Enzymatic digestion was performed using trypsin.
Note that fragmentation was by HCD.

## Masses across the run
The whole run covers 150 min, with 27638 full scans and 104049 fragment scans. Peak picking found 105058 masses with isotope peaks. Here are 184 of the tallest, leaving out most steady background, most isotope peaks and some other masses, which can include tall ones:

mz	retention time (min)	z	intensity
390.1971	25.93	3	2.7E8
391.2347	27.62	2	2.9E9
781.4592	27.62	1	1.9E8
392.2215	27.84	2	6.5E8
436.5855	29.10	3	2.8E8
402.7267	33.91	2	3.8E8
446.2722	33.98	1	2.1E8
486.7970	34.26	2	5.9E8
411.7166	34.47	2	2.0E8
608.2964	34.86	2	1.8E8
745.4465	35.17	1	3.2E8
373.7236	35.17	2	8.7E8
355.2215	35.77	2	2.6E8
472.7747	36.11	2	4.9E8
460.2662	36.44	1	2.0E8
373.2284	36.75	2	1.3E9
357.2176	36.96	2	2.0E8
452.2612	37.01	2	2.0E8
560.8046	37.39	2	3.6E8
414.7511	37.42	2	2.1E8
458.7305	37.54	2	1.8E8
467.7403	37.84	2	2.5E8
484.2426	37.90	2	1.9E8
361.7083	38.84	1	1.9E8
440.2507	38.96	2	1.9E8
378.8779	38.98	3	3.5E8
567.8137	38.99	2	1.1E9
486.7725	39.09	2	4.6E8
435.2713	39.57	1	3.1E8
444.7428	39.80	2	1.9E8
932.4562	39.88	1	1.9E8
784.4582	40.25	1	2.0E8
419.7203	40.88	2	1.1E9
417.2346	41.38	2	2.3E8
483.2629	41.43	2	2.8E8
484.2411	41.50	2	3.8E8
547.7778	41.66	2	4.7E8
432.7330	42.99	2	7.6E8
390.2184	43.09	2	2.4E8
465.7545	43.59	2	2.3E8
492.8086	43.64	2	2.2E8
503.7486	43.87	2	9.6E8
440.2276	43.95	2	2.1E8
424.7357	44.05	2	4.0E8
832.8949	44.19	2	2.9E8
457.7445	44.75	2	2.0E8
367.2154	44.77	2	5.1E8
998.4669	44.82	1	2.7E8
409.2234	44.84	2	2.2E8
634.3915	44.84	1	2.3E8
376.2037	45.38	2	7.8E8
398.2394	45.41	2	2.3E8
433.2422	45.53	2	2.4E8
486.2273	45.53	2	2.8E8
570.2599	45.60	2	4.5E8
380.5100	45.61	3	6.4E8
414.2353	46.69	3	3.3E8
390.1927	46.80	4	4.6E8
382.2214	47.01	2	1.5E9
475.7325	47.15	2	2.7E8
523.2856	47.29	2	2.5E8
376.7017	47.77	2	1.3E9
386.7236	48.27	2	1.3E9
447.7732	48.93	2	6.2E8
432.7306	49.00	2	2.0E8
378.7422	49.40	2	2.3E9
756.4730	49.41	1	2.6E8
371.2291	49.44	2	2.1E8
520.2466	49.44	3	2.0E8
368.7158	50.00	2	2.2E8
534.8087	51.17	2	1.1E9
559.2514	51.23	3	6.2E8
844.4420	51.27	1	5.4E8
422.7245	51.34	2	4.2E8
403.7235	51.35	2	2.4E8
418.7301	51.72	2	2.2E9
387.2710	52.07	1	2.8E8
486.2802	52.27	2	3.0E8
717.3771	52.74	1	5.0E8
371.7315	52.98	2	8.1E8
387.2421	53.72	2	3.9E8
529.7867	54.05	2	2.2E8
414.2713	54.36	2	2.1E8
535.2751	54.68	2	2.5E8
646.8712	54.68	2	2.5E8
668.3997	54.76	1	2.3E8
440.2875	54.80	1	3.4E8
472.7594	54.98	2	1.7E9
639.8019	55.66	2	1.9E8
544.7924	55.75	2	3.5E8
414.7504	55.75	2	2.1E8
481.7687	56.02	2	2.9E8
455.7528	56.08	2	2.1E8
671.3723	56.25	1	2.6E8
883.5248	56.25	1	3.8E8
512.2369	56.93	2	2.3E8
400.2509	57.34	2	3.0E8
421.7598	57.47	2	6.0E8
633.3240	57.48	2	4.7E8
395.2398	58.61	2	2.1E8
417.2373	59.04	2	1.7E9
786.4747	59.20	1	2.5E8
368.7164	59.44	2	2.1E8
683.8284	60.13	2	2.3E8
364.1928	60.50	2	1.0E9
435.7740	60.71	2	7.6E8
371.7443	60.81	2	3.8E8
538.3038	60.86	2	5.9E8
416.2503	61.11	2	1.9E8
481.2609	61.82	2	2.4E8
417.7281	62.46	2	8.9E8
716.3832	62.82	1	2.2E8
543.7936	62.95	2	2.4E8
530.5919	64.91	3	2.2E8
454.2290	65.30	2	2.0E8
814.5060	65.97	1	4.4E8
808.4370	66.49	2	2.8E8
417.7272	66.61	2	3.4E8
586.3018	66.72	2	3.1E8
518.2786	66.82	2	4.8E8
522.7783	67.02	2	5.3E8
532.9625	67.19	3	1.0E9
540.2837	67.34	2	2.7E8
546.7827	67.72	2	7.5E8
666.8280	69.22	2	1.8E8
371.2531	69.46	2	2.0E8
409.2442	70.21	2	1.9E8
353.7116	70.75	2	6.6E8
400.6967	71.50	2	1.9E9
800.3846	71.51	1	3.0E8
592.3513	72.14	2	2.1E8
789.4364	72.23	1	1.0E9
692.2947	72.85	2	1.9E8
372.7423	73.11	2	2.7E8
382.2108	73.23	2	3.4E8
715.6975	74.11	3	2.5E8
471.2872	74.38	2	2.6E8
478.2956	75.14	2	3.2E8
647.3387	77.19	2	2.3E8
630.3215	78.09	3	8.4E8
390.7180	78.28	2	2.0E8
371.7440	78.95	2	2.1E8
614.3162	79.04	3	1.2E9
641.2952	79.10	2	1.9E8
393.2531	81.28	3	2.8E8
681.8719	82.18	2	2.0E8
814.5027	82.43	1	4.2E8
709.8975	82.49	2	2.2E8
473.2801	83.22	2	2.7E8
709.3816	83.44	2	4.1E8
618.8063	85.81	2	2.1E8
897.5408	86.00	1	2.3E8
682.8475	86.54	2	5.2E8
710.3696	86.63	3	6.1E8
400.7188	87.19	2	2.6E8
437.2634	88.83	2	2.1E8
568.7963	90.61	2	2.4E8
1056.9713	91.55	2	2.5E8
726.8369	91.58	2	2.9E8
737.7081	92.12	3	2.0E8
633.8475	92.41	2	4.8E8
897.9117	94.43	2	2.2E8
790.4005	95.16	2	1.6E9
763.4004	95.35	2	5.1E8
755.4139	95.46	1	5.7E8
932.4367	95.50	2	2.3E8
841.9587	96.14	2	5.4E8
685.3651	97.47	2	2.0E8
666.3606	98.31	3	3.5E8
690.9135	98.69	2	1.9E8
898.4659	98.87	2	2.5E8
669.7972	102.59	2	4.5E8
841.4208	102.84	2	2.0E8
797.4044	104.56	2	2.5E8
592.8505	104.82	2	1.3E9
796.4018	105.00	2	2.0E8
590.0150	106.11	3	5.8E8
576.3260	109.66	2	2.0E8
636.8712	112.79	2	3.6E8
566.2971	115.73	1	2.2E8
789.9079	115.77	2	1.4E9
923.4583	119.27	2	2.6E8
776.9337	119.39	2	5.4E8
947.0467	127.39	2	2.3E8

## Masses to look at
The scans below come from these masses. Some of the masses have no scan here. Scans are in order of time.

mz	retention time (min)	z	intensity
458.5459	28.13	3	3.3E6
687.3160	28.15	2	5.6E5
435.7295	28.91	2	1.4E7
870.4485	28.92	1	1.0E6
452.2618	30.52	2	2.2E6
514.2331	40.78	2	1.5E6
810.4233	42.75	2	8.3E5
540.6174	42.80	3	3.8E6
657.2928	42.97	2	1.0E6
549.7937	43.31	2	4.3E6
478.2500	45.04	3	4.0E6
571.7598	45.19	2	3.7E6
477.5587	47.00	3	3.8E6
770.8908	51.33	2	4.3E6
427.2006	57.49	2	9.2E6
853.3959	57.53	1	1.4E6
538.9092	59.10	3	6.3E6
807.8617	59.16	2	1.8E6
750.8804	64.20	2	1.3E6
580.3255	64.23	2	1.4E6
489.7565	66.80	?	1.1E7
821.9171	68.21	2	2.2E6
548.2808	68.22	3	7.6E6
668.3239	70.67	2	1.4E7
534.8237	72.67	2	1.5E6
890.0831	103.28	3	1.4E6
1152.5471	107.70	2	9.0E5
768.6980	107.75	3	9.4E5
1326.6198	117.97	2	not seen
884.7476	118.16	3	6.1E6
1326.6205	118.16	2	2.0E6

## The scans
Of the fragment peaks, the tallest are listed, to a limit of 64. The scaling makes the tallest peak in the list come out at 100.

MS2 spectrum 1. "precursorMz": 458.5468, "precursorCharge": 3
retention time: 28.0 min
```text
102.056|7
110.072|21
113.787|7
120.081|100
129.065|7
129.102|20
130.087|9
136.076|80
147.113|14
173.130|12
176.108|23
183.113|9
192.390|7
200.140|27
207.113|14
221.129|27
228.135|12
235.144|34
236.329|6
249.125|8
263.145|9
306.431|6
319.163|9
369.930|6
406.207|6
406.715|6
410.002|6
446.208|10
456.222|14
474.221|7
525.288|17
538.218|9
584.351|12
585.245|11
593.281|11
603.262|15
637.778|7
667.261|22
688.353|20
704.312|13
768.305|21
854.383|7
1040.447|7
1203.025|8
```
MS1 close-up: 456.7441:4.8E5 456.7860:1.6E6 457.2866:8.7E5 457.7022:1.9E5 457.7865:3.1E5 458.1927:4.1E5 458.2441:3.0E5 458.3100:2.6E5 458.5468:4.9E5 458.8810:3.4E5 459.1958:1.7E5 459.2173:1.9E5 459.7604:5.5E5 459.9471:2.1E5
Annotation: 102.06 [imm(E)] | 110.07 [imm(H)] | 120.08 [imm(F)] | 129.07 [int. AG] | 129.10 [y1-H2O] | 130.09 [y1-NH3] | 136.08 [imm(Y)] | 147.11 [y1] | 235.14 [a2] | 319.16 [y3] | 456.22 [y4] | 593.28 [y5] | 637.78 [y11(2+)] | 854.38 [y7] | 1040.45 [y9]
Proposed peptides:
1. VYAGENFHHGDK	0.98

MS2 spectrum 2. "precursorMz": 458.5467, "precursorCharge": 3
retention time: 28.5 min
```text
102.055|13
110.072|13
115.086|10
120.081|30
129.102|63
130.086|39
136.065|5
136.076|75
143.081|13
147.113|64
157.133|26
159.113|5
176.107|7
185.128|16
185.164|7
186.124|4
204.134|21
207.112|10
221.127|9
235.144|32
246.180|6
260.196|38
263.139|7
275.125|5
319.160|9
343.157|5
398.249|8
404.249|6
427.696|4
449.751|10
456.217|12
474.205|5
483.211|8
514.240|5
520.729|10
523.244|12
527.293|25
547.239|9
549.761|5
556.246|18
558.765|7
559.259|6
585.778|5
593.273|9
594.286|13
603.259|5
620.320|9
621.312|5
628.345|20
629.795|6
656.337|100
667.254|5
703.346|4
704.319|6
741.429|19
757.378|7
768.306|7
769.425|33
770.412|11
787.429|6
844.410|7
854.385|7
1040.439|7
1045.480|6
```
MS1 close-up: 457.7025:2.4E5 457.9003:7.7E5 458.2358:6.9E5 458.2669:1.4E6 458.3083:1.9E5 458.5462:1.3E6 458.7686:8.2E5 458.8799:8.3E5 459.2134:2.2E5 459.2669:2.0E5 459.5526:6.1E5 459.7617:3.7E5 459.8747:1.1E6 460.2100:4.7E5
The same precursor as scan 1. Shared peaks include that scan's y1, y3, y4, y5, y7 and y9.
Annotation: 102.06 [imm(E)] | 110.07 [imm(H)] | 120.08 [imm(F)] | 129.10 [y1-H2O] | 130.09 [y1-NH3] | 136.08 [imm(Y)] | 147.11 [y1] | 235.14 [a2] | 263.14 [b2] | 319.16 [y3] | 427.70 [y7(2+)] | 456.22 [y4] | 483.21 [y8-H2O(2+)] | 520.73 [y9(2+)] | 547.24 [y10-H2O(2+)] | 556.25 [y10(2+)] | 593.27 [y5] | 854.39 [y7] | 1040.44 [y9]
Proposed peptides:
1. VYAGENFHHGDK	0.99

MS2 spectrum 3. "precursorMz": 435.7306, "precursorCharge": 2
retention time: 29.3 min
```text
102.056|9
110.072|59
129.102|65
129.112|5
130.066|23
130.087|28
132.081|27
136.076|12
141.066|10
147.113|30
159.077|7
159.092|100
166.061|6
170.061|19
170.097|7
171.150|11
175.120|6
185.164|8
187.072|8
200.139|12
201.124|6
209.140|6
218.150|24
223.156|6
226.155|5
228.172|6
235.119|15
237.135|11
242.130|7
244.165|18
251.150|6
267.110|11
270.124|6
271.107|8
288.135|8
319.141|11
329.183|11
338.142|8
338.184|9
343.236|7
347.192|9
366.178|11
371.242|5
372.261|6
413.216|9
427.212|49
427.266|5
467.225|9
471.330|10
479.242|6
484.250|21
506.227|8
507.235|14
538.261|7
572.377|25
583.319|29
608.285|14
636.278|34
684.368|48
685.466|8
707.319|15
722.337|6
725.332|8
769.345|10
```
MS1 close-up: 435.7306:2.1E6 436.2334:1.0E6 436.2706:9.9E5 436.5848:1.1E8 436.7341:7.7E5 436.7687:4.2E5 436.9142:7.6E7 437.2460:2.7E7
Annotation: 102.06 [imm(E)] | 110.07 [imm(H)] | 129.10 [y1-H2O] | 130.09 [y1-NH3] | 147.11 [y1] | 159.09 [imm(W)] | 200.14 [y2-H2O] | 201.12 [y2-NH3] | 209.14 [int. VH-CO] | 218.15 [y2] | 237.14 [int. VH] | 267.11 [int. HE] | 270.12 [b2-H2O] | 288.14 [b2] | 329.18 [y3-H2O] | 338.18 [int. TVH] | 347.19 [y3] | 366.18 [int. VHE] | 427.21 [precursor-NH3(2+)] | 467.23 [y4-NH3] | 484.25 [y4] | 583.32 [y5] | 684.37 [y6]
Proposed peptides:
1. WTVHEAK	0.90

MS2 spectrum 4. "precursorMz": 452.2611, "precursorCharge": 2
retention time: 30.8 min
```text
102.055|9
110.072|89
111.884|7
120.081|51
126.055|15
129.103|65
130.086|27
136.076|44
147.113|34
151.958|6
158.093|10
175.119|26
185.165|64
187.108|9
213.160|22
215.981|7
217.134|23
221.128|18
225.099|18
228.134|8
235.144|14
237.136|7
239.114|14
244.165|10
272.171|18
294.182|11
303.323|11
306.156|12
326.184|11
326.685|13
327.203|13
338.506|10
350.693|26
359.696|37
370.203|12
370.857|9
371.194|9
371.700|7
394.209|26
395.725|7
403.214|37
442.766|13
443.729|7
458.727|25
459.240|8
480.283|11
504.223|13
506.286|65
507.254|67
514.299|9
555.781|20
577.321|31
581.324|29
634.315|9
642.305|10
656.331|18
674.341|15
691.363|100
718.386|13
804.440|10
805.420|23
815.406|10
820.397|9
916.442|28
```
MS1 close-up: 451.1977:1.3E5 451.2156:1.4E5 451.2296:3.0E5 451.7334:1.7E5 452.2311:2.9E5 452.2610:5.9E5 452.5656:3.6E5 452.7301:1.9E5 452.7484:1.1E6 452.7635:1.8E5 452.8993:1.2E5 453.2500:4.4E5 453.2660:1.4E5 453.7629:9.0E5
Annotation: 110.07 [imm(H)] | 158.09 [y1-NH3] | 175.12 [y1] | 185.17 [a2] | 213.16 [b2] | 272.17 [y2] | 306.16 [int. APH] | 327.20 [b3] | 506.29 [y4] | 577.32 [y5] | 674.34 [y6-NH3] | 691.36 [y6]
Proposed peptides:
1. VLNAPHPR	0.99

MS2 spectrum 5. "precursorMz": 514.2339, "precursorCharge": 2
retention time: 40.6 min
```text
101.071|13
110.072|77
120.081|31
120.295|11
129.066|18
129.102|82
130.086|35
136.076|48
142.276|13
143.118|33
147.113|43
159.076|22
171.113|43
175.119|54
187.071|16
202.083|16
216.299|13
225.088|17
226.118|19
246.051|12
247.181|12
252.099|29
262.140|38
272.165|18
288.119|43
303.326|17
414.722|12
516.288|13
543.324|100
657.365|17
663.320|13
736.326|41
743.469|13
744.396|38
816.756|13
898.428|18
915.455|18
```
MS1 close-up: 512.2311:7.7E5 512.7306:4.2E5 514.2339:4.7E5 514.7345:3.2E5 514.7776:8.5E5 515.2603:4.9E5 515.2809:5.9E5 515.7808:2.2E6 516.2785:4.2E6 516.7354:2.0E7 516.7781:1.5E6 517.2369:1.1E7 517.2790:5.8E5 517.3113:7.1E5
Annotation: no ion series assigned
Proposed peptides: no confident match

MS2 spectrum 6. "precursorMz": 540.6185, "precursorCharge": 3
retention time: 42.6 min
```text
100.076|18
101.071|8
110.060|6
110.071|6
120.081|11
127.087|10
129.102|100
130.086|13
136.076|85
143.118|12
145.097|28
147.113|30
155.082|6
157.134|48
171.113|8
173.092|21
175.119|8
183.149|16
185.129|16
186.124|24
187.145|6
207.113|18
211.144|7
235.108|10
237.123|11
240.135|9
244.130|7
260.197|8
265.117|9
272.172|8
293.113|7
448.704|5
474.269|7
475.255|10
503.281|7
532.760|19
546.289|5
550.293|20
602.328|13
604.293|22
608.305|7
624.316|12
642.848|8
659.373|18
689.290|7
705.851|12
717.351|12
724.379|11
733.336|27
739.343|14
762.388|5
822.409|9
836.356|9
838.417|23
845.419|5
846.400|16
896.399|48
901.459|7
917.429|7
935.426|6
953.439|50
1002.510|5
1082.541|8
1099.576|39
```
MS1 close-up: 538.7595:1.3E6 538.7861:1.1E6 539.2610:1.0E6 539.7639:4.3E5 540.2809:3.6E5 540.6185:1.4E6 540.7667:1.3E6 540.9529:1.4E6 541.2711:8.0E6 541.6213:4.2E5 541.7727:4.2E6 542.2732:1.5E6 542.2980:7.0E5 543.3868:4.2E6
Annotation: 101.07 [imm(Q)] | 129.10 [y1-H2O] | 130.09 [y1-NH3] | 136.08 [imm(Y)] | 145.10 [a2] | 147.11 [y1] | 155.08 [b2-H2O] | 173.09 [b2] | 260.20 [y2] | 503.28 [y4] | 550.29 [y10(2+)] | 642.85 [y12(2+)] | 659.37 [y6] | 724.38 [y13(2+)] | 1002.51 [y9] | 1082.54 [y10-NH3] | 1099.58 [y10]
Proposed peptides:
1. ATYGKPTNQGVNELK	0.99

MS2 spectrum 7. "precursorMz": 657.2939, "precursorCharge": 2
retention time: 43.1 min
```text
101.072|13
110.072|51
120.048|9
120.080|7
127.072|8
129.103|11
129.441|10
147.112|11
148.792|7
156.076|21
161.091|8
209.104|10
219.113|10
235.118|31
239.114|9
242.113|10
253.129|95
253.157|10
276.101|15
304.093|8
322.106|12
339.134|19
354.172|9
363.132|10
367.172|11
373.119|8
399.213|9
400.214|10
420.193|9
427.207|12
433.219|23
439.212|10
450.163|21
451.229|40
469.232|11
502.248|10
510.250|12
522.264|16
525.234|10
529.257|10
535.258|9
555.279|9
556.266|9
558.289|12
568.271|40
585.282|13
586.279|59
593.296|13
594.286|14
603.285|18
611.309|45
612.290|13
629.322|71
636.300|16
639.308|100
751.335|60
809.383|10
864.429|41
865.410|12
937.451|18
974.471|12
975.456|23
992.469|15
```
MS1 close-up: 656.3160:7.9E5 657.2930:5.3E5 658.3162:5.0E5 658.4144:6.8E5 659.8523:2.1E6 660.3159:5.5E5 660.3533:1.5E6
Annotation: 101.07 [imm(Q)] | 110.07 [imm(H)] | 156.08 [y1] | 235.12 [y2-H2O] | 253.13 [y2] | 304.09 [b3-H2O] | 322.11 [b3] | 354.17 [y3] | 363.13 [int. SM[Oxidation]Q] | 367.17 [y7-H2O(2+)] | 433.22 [y4-H2O] | 450.16 [b4] | 451.23 [y4] | 522.26 [y5] | 636.30 [y6] | 751.34 [y7] | 864.43 [y8] | 974.47 [y9-H2O] | 975.46 [y9-NH3] | 992.47 [y9]
Proposed peptides:
1. SSM[Oxidation]QIDNAPTPH	0.99

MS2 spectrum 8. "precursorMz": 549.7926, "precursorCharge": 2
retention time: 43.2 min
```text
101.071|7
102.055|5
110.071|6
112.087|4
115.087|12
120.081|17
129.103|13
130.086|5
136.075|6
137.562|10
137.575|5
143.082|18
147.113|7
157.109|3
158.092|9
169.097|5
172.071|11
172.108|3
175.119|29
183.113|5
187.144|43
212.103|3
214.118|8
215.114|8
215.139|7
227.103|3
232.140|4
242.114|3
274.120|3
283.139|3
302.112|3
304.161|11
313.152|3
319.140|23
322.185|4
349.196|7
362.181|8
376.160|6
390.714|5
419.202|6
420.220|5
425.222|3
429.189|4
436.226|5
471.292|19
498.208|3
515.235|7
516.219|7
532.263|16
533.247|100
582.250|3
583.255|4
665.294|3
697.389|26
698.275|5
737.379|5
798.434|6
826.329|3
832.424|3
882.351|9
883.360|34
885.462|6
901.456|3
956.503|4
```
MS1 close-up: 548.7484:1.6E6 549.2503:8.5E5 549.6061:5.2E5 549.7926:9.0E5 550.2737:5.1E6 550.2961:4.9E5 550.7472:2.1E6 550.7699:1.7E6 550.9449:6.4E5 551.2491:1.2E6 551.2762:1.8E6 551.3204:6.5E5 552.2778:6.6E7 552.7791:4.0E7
Annotation: 102.06 [imm(E)] | 115.09 [a2] | 129.10 [y1-H2O] | 130.09 [y1-NH3] | 143.08 [b2] | 147.11 [y1] | 214.12 [b3] | 283.14 [b4-H2O] | 349.20 [y6(2+)] | 390.71 [y7-H2O(2+)] | 471.29 [y4] | 697.39 [y6] | 798.43 [y7] | 885.46 [y8] | 956.50 [y9]
Proposed peptides:
1. AAASTPEPNLK	0.99

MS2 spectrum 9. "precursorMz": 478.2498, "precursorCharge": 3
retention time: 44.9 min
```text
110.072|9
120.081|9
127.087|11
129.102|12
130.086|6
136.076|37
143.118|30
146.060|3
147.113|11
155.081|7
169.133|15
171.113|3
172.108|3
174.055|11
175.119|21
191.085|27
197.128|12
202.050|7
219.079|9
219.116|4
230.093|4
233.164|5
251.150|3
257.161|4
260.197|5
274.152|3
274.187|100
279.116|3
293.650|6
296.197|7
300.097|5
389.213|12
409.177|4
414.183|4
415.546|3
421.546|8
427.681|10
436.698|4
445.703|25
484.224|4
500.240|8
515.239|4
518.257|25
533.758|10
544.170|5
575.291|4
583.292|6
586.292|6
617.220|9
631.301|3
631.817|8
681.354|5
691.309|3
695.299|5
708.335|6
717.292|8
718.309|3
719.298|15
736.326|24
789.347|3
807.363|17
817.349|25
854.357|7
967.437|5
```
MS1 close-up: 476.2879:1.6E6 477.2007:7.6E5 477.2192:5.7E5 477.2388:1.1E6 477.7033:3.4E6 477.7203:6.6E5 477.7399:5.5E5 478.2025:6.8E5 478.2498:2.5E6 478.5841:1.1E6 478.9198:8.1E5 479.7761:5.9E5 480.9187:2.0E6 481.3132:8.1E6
Annotation: 110.07 [imm(H)] | 129.10 [y1-H2O] | 130.09 [y1-NH3] | 143.12 [a2] | 147.11 [y1] | 171.11 [b2] | 421.55 [y11(3+)] | 427.68 [y7(2+)] | 484.22 [y8(2+)] | 515.24 [y4] | 533.76 [y9(2+)] | 583.29 [y10(2+)] | 631.82 [y11(2+)] | 717.29 [y6] | 854.36 [y7] | 967.44 [y8]
Proposed peptides:
1. GIPVVLHSDHC[Carbamidomethyl]AK	0.99

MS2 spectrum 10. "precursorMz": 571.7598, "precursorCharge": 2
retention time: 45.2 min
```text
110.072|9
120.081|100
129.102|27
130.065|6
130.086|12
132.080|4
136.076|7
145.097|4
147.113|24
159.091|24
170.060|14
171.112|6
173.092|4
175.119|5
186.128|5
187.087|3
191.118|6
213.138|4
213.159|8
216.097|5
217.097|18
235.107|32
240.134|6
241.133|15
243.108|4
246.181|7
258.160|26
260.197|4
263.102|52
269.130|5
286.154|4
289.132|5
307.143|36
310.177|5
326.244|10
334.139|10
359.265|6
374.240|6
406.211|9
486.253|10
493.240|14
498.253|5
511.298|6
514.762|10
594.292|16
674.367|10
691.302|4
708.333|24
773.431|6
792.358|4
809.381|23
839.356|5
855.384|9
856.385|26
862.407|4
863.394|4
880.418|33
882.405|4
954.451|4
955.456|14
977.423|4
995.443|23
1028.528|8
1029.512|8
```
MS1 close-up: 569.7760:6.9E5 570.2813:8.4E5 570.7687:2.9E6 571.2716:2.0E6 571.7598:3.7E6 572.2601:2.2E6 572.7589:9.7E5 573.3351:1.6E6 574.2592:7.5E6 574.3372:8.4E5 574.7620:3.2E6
Annotation: 120.08 [imm(F)] | 129.10 [y1-H2O] | 130.09 [y1-NH3] | 145.10 [int. AT-CO] | 147.11 [y1] | 173.09 [int. AT] | 216.10 [int. TN] | 235.11 [a2] | 263.10 [b2] | 289.13 [y2-H2O] | 307.14 [y2] | 334.14 [b3] | 406.21 [y3] | 493.24 [y4] | 594.29 [y5] | 691.30 [y6-NH3] | 708.33 [y6] | 792.36 [y7-NH3] | 809.38 [y7] | 862.41 [y8-H2O] | 863.39 [y8-NH3] | 880.42 [y8] | 995.44 [y9]
Proposed peptides:
1. FDATNTSVC[Carbamidomethyl]K	0.99

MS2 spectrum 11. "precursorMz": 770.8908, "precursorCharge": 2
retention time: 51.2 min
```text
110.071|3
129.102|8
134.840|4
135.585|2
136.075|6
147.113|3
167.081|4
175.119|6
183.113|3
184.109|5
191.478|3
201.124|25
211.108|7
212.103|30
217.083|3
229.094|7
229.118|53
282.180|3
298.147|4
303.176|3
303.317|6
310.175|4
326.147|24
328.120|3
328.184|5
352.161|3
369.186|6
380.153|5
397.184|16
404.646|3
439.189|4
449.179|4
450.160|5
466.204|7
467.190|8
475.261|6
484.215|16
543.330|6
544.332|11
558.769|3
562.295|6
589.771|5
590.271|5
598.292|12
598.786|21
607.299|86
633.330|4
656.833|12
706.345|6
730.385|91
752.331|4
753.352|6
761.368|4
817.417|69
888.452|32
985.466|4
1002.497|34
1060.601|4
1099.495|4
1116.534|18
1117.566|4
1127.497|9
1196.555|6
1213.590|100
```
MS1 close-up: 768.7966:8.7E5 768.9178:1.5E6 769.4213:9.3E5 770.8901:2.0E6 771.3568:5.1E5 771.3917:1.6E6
Annotation: 175.12 [y1] | 184.11 [int. PN-CO] | 201.12 [a2] | 211.11 [b2-H2O] | 212.10 [int. PN] | 229.09 [int. NN] | 229.12 [b2] | 303.18 [y3] | 310.18 [b3-H2O] | 326.15 [int. PNN] | 328.18 [b3] | 397.18 [int. PNNA] | 475.26 [y5] | 484.22 [int. PNNAS] | 558.77 [y12(2+)] | 562.30 [y6] | 598.29 [y13-H2O(2+)] | 598.79 [y13-NH3(2+)] | 607.30 [y13(2+)] | 633.33 [y7] | 656.83 [y14(2+)] | 706.35 [b7-H2O] | 730.39 [y8] | 817.42 [y9] | 888.45 [y10] | 985.47 [y11-NH3] | 1002.50 [y11] | 1116.53 [y12] | 1196.56 [y13-NH3] | 1213.59 [y13]
Proposed peptides:
1. EVVPNNASPASATGAR	0.99

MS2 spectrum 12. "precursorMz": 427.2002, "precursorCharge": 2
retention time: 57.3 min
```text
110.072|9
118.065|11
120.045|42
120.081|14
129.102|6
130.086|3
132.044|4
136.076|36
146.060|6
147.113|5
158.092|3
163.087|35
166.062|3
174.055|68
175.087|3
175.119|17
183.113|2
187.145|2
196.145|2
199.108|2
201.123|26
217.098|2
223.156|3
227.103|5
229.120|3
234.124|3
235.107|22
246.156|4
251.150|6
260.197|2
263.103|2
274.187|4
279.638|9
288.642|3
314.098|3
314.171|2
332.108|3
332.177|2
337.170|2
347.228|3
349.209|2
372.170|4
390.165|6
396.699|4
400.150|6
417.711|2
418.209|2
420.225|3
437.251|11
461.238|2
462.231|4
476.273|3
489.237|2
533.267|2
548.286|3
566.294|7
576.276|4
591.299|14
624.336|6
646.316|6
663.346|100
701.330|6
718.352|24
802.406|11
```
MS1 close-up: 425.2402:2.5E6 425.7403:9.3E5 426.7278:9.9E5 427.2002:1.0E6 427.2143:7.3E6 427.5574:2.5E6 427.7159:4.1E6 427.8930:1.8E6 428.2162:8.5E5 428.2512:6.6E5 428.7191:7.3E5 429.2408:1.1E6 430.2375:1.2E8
Annotation: 120.08 [imm(F)] | 129.10 [y1-H2O] | 130.09 [y1-NH3] | 147.11 [y1] | 235.11 [a2] | 260.20 [y2] | 263.10 [b2] | 347.23 [y3] | 476.27 [y4] | 591.30 [y5]
Proposed peptides:
1. DFDESLK	0.90

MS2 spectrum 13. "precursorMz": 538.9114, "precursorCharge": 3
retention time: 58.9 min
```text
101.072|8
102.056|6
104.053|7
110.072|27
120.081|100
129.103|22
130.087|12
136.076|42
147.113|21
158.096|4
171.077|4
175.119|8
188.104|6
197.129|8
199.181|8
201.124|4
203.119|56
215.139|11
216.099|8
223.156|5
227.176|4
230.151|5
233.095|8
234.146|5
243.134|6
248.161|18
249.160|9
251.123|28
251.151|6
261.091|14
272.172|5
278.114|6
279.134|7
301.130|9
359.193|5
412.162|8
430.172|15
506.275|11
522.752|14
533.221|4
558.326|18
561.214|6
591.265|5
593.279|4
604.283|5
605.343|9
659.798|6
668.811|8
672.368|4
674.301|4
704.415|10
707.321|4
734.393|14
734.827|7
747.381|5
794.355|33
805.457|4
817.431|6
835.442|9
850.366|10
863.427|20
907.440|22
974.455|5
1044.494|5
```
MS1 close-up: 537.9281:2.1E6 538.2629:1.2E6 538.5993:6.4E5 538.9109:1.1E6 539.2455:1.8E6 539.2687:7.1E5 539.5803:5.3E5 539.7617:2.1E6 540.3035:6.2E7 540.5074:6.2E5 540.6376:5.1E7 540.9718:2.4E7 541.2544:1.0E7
Annotation: 102.06 [imm(E)] | 104.05 [imm(M)] | 110.07 [imm(H)] | 120.08 [imm(F)] | 129.10 [y1-H2O] | 130.09 [y1-NH3] | 136.08 [imm(Y)] | 147.11 [y1] | 188.10 [int. NT-CO] | 201.12 [int. IS] | 216.10 [int. NT] | 223.16 [int. HI-CO] | 230.15 [y2-H2O] | 233.10 [int. ME-CO] | 248.16 [y2] | 251.12 [a2] | 251.15 [int. HI] | 261.09 [int. ME] | 301.13 [int. YH] | 359.19 [y3-H2O] | 412.16 [int. EYH-H2O] | 430.17 [int. EYH] | 522.75 [y9(2+)] | 561.21 [int. MEYH] | 593.28 [y5] | 604.28 [y10(2+)] | 659.80 [y11-H2O(2+)] | 668.81 [y11(2+)] | 707.32 [y6] | 794.36 [y7] | 907.44 [y8] | 1044.49 [y9]
Proposed peptides:
1. FMEYHISNTDETK	0.99

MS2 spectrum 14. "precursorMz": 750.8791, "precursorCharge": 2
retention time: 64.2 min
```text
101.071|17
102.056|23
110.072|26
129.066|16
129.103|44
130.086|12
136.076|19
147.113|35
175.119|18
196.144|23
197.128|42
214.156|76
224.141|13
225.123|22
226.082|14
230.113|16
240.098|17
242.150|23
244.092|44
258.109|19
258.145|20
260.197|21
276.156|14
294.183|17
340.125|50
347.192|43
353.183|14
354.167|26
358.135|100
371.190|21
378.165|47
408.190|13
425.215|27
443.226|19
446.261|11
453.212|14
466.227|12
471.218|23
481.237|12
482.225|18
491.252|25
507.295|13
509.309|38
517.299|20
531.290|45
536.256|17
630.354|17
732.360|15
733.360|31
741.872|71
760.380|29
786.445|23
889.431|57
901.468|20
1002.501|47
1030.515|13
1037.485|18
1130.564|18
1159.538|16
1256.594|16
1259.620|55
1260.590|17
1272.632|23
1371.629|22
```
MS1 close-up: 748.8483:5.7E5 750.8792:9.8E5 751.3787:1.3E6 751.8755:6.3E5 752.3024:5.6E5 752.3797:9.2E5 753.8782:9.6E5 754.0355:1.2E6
Annotation: 101.07 [a1] | 102.06 [imm(E)] | 129.10 [y1-H2O] | 130.09 [y1-NH3] | 147.11 [y1] | 214.16 [a2] | 224.14 [b2-H2O] | 225.12 [b2-NH3] | 226.08 [int. EN-H2O] | 230.11 [int. EQ-CO] | 240.10 [int. EQ-H2O] | 242.15 [b2] | 244.09 [int. EN] | 258.11 [int. EQ] | 258.15 [y2-H2O] | 276.16 [y2] | 347.19 [y3] | 353.18 [b3-H2O] | 354.17 [b3-NH3] | 371.19 [b3] | 446.26 [y4] | 481.24 [b4-H2O] | 482.23 [b4-NH3] | 517.30 [y5] | 741.87 [precursor-H2O(2+)] | 760.38 [y7] | 889.43 [y8] | 1002.50 [y9] | 1037.49 [b9-H2O] | 1130.56 [y10] | 1259.62 [y11]
Proposed peptides:
1. QIEQLENEAVAEK	0.99

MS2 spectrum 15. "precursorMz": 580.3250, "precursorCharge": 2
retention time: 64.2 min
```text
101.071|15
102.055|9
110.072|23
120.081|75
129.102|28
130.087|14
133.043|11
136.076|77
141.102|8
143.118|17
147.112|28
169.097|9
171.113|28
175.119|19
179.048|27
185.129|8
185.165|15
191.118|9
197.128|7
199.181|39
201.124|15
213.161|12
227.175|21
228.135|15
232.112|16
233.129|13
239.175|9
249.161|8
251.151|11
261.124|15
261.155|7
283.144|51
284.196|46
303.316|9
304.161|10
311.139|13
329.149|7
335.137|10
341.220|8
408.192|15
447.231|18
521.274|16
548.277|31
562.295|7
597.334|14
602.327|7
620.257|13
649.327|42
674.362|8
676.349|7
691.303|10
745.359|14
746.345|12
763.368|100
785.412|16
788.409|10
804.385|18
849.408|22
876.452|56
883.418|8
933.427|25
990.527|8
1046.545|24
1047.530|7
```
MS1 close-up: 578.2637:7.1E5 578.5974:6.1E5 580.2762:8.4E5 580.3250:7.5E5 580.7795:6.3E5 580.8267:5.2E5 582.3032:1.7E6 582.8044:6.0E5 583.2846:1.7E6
Annotation: 101.07 [imm(Q)] | 143.12 [a2] | 171.11 [b2] | 175.12 [y1] | 284.20 [b3] | 341.22 [int. LLN] | 447.23 [y4] | 548.28 [y5] | 649.33 [y6] | 745.36 [y7-H2O] | 746.35 [y7-NH3] | 763.37 [y7] | 876.45 [y8]
Proposed peptides:
1. LGLLNTTGSQR	0.99

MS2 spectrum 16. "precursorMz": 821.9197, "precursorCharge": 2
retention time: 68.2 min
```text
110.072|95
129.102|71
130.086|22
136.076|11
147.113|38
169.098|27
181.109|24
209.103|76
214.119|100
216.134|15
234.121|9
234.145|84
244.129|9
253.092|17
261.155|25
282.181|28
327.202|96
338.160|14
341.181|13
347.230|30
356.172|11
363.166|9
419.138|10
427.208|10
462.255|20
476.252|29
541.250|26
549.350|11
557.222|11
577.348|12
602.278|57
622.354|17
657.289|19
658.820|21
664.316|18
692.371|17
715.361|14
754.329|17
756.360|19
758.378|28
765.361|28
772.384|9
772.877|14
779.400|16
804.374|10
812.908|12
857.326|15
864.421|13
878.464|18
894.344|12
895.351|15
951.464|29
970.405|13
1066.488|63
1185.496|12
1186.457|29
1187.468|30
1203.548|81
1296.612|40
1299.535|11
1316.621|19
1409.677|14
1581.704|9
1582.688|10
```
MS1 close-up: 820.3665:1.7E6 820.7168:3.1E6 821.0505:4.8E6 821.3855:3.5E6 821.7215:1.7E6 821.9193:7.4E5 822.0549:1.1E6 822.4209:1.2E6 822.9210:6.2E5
Annotation: 110.07 [imm(H)] | 129.10 [y1-H2O] | 130.09 [y1-NH3] | 147.11 [y1] | 214.12 [b2] | 216.13 [y2-H2O] | 234.15 [y2] | 253.09 [int. HD] | 327.20 [b3] | 347.23 [y3] | 419.14 [int. TSDD] | 462.26 [y4] | 549.35 [a5] | 577.35 [b5] | 602.28 [y11(2+)] | 658.82 [y12(2+)] | 664.32 [y6] | 692.37 [b6] | 715.36 [y13(2+)] | 765.36 [y7] | 772.38 [y14(2+)] | 779.40 [b7] | 812.91 [precursor-H2O(2+)] | 864.42 [y8] | 878.46 [b8] | 951.46 [y9] | 1066.49 [y10] | 1203.55 [y11] | 1296.61 [b12] | 1316.62 [y12] | 1409.68 [b13]
Proposed peptides:
1. VNLLHDSVTSDDISK	0.99

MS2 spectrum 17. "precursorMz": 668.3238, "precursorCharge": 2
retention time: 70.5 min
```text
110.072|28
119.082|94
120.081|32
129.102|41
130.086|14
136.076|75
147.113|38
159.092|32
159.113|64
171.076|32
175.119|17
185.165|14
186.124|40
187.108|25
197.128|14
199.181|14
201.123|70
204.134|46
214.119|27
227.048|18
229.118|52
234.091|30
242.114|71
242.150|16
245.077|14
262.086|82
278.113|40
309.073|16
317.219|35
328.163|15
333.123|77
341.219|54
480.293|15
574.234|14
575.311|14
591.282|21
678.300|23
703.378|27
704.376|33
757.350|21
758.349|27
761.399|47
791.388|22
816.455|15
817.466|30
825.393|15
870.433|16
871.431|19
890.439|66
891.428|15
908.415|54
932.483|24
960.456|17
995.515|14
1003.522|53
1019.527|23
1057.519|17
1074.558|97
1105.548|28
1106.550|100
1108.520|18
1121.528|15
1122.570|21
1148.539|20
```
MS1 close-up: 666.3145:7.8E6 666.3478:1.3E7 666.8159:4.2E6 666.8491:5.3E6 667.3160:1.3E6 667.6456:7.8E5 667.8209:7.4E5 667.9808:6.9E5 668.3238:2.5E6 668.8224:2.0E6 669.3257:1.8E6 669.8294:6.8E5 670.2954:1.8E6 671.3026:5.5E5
Annotation: 129.10 [y1-H2O] | 130.09 [y1-NH3] | 147.11 [y1] | 186.12 [y2-H2O] | 187.11 [y2-NH3] | 204.13 [y2] | 234.09 [a2] | 262.09 [b2] | 317.22 [y3] | 333.12 [b3] | 761.40 [y7] | 890.44 [y8] | 1003.52 [y9] | 1074.56 [y10]
Proposed peptides:
1. TC[Carbamidomethyl]ALEC[Carbamidomethyl]ANVLGK	0.99

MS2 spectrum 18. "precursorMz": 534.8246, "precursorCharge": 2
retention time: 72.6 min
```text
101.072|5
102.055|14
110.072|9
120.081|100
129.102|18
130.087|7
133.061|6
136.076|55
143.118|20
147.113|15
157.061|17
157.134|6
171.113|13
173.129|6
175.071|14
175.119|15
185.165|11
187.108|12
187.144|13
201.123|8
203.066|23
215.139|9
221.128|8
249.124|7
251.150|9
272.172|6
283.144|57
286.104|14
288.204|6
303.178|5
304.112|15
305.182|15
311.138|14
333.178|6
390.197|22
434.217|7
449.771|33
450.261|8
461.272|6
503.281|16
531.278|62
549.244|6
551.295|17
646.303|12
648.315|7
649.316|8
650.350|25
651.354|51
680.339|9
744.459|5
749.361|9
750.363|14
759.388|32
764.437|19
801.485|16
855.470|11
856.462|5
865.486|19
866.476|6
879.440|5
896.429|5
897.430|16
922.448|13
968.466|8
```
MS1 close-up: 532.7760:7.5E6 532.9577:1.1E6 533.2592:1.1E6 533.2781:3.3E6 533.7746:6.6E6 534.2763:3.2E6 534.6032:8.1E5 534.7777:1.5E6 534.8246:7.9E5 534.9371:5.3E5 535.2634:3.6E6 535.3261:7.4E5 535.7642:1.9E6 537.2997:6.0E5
Annotation: 129.10 [y1-H2O] | 130.09 [y1-NH3] | 143.12 [a2] | 147.11 [y1] | 171.11 [b2] | 305.18 [y3] | 449.77 [y10(2+)] | 461.27 [y5] | 744.46 [y8] | 801.49 [y9]
Proposed peptides:
1. AVPGGLIGVGTK	0.90

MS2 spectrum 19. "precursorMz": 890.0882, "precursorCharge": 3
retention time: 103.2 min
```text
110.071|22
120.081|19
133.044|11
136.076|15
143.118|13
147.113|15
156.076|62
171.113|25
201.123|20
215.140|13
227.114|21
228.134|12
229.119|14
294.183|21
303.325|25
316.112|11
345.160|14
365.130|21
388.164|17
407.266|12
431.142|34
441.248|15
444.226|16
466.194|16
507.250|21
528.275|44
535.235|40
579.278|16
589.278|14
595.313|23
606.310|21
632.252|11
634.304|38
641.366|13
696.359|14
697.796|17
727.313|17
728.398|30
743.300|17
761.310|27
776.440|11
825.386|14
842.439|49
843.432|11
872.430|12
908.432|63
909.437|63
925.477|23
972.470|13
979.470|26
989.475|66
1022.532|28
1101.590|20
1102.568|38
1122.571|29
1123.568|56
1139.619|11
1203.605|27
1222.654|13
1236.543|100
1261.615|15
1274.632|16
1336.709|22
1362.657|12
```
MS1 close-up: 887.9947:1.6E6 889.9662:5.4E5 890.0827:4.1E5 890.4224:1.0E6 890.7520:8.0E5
Annotation: 110.07 [imm(H)] | 120.08 [imm(F)] | 133.04 [imm(C(cam))] | 143.12 [a2] | 156.08 [y1] | 171.11 [b2] | 227.11 [y2] | 228.13 [b3] | 365.13 [int. GC[Carbamidomethyl]F] | 388.16 [b4] | 441.25 [y4] | 528.28 [y5] | 535.24 [b5] | 606.31 [a6] | 634.30 [b6] | 641.37 [y6] | 728.40 [y7] | 842.44 [y8] | 925.48 [y9-CH4SO] | 989.48 [y9] | 1102.57 [y10] | 1203.61 [y11] | 1274.63 [y12]
Proposed peptides:
1. VAGC[Carbamidomethyl]FVSTGTGGGNEATIM[Oxidation]NSLSTLAH	0.99

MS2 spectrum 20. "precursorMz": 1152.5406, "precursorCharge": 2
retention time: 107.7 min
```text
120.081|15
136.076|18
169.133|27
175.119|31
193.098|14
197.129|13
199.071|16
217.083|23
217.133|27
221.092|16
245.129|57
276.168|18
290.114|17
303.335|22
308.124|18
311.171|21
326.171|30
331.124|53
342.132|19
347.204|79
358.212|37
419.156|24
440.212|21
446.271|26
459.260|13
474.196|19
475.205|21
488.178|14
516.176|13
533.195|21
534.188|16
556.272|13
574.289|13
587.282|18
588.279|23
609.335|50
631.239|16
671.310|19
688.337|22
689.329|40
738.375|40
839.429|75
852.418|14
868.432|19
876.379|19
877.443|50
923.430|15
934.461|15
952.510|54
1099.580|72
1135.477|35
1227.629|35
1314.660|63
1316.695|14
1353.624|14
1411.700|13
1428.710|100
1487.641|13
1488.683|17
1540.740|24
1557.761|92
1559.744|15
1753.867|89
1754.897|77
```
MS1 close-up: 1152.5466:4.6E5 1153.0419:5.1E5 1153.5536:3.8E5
Annotation: 120.08 [imm(F)] | 136.08 [imm(Y)] | 169.13 [int. PV-CO] | 175.12 [y1] | 193.10 [a2] | 197.13 [int. PV] | 199.07 [int. SE-H2O] | 217.08 [int. SE] | 221.09 [b2] | 276.17 [y2] | 290.11 [b3-H2O] | 308.12 [b3] | 311.17 [int. NPV] | 326.17 [int. PVE] | 331.12 [int. SEN] | 347.20 [y3] | 419.16 [b4-H2O] | 440.21 [int. ENPV] | 446.27 [y4] | 533.20 [b5-H2O] | 534.19 [b5-NH3] | 609.34 [y5] | 631.24 [b6-NH3] | 738.38 [y6] | 839.43 [y7] | 868.43 [y15-H2O(2+)] | 876.38 [b8] | 877.44 [y15(2+)] | 934.46 [y16(2+)] | 952.51 [y8] | 1099.58 [y9] | 1227.63 [y10] | 1314.66 [y11] | 1411.70 [y12-NH3] | 1428.71 [y12] | 1540.74 [y13-NH3] | 1557.76 [y13] | 1753.87 [y15]
Proposed peptides:
1. GYSENPVENSQFLTEYVATR	0.99

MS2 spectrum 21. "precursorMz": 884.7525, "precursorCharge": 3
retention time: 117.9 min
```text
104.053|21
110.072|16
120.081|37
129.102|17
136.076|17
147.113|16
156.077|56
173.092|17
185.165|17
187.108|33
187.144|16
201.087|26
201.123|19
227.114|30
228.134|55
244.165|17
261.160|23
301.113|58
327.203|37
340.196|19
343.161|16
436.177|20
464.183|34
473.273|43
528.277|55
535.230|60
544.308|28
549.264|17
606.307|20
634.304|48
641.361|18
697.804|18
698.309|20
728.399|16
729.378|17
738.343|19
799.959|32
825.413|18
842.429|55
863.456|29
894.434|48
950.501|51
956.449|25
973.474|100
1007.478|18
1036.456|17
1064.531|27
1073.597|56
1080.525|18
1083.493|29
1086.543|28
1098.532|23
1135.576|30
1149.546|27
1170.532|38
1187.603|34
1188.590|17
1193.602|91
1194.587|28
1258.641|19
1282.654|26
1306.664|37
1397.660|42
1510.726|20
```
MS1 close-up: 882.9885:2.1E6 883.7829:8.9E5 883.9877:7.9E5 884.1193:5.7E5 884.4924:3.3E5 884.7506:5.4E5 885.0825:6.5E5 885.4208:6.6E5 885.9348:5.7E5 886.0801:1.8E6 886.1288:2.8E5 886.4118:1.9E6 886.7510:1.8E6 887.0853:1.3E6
Against scan 19, the neutral mass is about 16.01 Da lighter. The peaks in common include scan 19's b5, b6, y1, y2, y5, y6, y7 and y8. Moved by the same mass: scan 19's y9 to 973.47, y10 to 1086.54, y11 to 1187.60, y12 to 1258.64.
Annotation: 104.05 [imm(M)] | 110.07 [imm(H)] | 120.08 [imm(F)] | 156.08 [y1] | 227.11 [y2] | 228.13 [b3] | 301.11 [int. GNE] | 340.20 [y3] | 528.28 [y5] | 535.23 [b5] | 606.31 [a6] | 634.30 [b6] | 641.36 [y6] | 728.40 [y7] | 825.41 [y8-NH3] | 842.43 [y8] | 956.45 [y9-NH3] | 973.47 [y9] | 1086.54 [y10] | 1187.60 [y11] | 1258.64 [y12]
Proposed peptides:
1. VAGC[Carbamidomethyl]FVSTGTGGGNEATIMNSLSTLAH	0.99

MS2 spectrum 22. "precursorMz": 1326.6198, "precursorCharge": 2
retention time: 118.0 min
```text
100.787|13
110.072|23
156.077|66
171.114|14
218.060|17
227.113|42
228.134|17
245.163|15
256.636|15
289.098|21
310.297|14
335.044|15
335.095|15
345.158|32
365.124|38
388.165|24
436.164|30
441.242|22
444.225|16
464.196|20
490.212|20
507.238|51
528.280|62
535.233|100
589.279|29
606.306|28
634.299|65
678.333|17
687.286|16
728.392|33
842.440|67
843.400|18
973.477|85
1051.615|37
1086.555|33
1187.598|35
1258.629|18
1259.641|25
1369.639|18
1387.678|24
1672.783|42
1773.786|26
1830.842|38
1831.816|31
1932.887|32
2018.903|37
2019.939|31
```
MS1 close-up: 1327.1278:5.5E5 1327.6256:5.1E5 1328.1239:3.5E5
Same neutral mass as scan 21, in a different charge state and at about the same time. The peaks in common include that scan's y2, y5, y7, y8, y9, y10, y11 and y12.
Annotation: 110.07 [imm(H)] | 156.08 [y1] | 171.11 [b2] | 218.06 [int. GC[Carbamidomethyl]] | 227.11 [y2] | 228.13 [b3] | 289.10 [int. AGC[Carbamidomethyl]] | 365.12 [int. GC[Carbamidomethyl]F] | 388.17 [b4] | 436.16 [int. AGC[Carbamidomethyl]F] | 441.24 [y4] | 464.20 [int. GC[Carbamidomethyl]FV] | 507.24 [a5] | 528.28 [y5] | 535.23 [b5] | 606.31 [a6] | 634.30 [b6] | 728.39 [y7] | 842.44 [y8] | 973.48 [y9] | 1086.56 [y10] | 1187.60 [y11] | 1258.63 [y12] | 1259.64 [y12 M+1] | 1387.68 [y13] | 1672.78 [y17] | 1830.84 [y19]
Proposed peptides:
1. VAGC[Carbamidomethyl]FVSTGTGGGNEATIMNSLSTLAH	0.99

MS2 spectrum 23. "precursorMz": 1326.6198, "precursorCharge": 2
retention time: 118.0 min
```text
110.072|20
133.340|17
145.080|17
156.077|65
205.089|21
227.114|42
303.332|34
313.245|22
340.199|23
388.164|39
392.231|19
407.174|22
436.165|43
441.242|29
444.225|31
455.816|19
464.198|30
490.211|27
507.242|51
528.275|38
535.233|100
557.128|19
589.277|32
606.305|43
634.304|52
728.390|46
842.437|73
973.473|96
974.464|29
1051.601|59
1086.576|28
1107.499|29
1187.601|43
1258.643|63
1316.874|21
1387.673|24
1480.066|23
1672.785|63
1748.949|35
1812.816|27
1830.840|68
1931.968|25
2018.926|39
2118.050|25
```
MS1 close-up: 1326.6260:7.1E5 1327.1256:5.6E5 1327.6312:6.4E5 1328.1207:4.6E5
Same precursor as scan 22 and at about the same time. Shared peaks include that scan's y8, y9, y10, y11, y12, y13, y17 and y19.
Annotation: 110.07 [imm(H)] | 156.08 [y1] | 227.11 [y2] | 340.20 [y3] | 388.16 [b4] | 407.17 [int. C[Carbamidomethyl]FV] | 436.17 [int. AGC[Carbamidomethyl]F] | 441.24 [y4] | 464.20 [int. GC[Carbamidomethyl]FV] | 528.28 [y5] | 535.23 [b5] | 606.31 [a6] | 634.30 [b6] | 728.39 [y7] | 842.44 [y8] | 973.47 [y9] | 1086.58 [y10] | 1187.60 [y11] | 1258.64 [y12] | 1387.67 [y13] | 1672.79 [y17] | 1830.84 [y19] | 2018.93 [y21] | 2118.05 [y22]
Proposed peptides:
1. VAGC[Carbamidomethyl]FVSTGTGGGNEATIMNSLSTLAH	0.99

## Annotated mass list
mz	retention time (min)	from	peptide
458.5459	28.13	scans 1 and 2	VYAGENFHHGDK
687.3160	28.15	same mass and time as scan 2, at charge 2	VYAGENFHHGDK
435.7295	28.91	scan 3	WTVHEAK
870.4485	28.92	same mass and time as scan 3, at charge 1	WTVHEAK
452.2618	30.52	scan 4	VLNAPHPR
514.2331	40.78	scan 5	unlabelled
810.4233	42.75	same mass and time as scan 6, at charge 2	ATYGKPTNQGVNELK
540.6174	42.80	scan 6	ATYGKPTNQGVNELK
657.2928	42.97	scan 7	SSM[Oxidation]QIDNAPTPH
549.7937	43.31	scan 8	AAASTPEPNLK
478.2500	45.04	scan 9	GIPVVLHSDHC[Carbamidomethyl]AK
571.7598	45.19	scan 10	FDATNTSVC[Carbamidomethyl]K
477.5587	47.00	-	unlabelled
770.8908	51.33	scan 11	EVVPNNASPASATGAR
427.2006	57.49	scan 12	DFDESLK
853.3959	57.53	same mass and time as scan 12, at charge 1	DFDESLK
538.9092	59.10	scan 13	FMEYHISNTDETK
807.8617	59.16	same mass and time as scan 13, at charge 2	FMEYHISNTDETK
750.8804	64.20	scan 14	QIEQLENEAVAEK
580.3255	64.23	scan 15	LGLLNTTGSQR
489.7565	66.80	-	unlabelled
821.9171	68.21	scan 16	VNLLHDSVTSDDISK
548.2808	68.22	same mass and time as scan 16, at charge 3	VNLLHDSVTSDDISK
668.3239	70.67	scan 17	TC[Carbamidomethyl]ALEC[Carbamidomethyl]ANVLGK
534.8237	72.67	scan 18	AVPGGLIGVGTK
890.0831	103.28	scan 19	VAGC[Carbamidomethyl]FVSTGTGGGNEATIM[Oxidation]NSLSTLAH
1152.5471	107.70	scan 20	GYSENPVENSQFLTEYVATR
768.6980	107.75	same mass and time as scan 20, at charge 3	GYSENPVENSQFLTEYVATR
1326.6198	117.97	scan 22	VAGC[Carbamidomethyl]FVSTGTGGGNEATIMNSLSTLAH
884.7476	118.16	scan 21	VAGC[Carbamidomethyl]FVSTGTGGGNEATIMNSLSTLAH
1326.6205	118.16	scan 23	VAGC[Carbamidomethyl]FVSTGTGGGNEATIMNSLSTLAH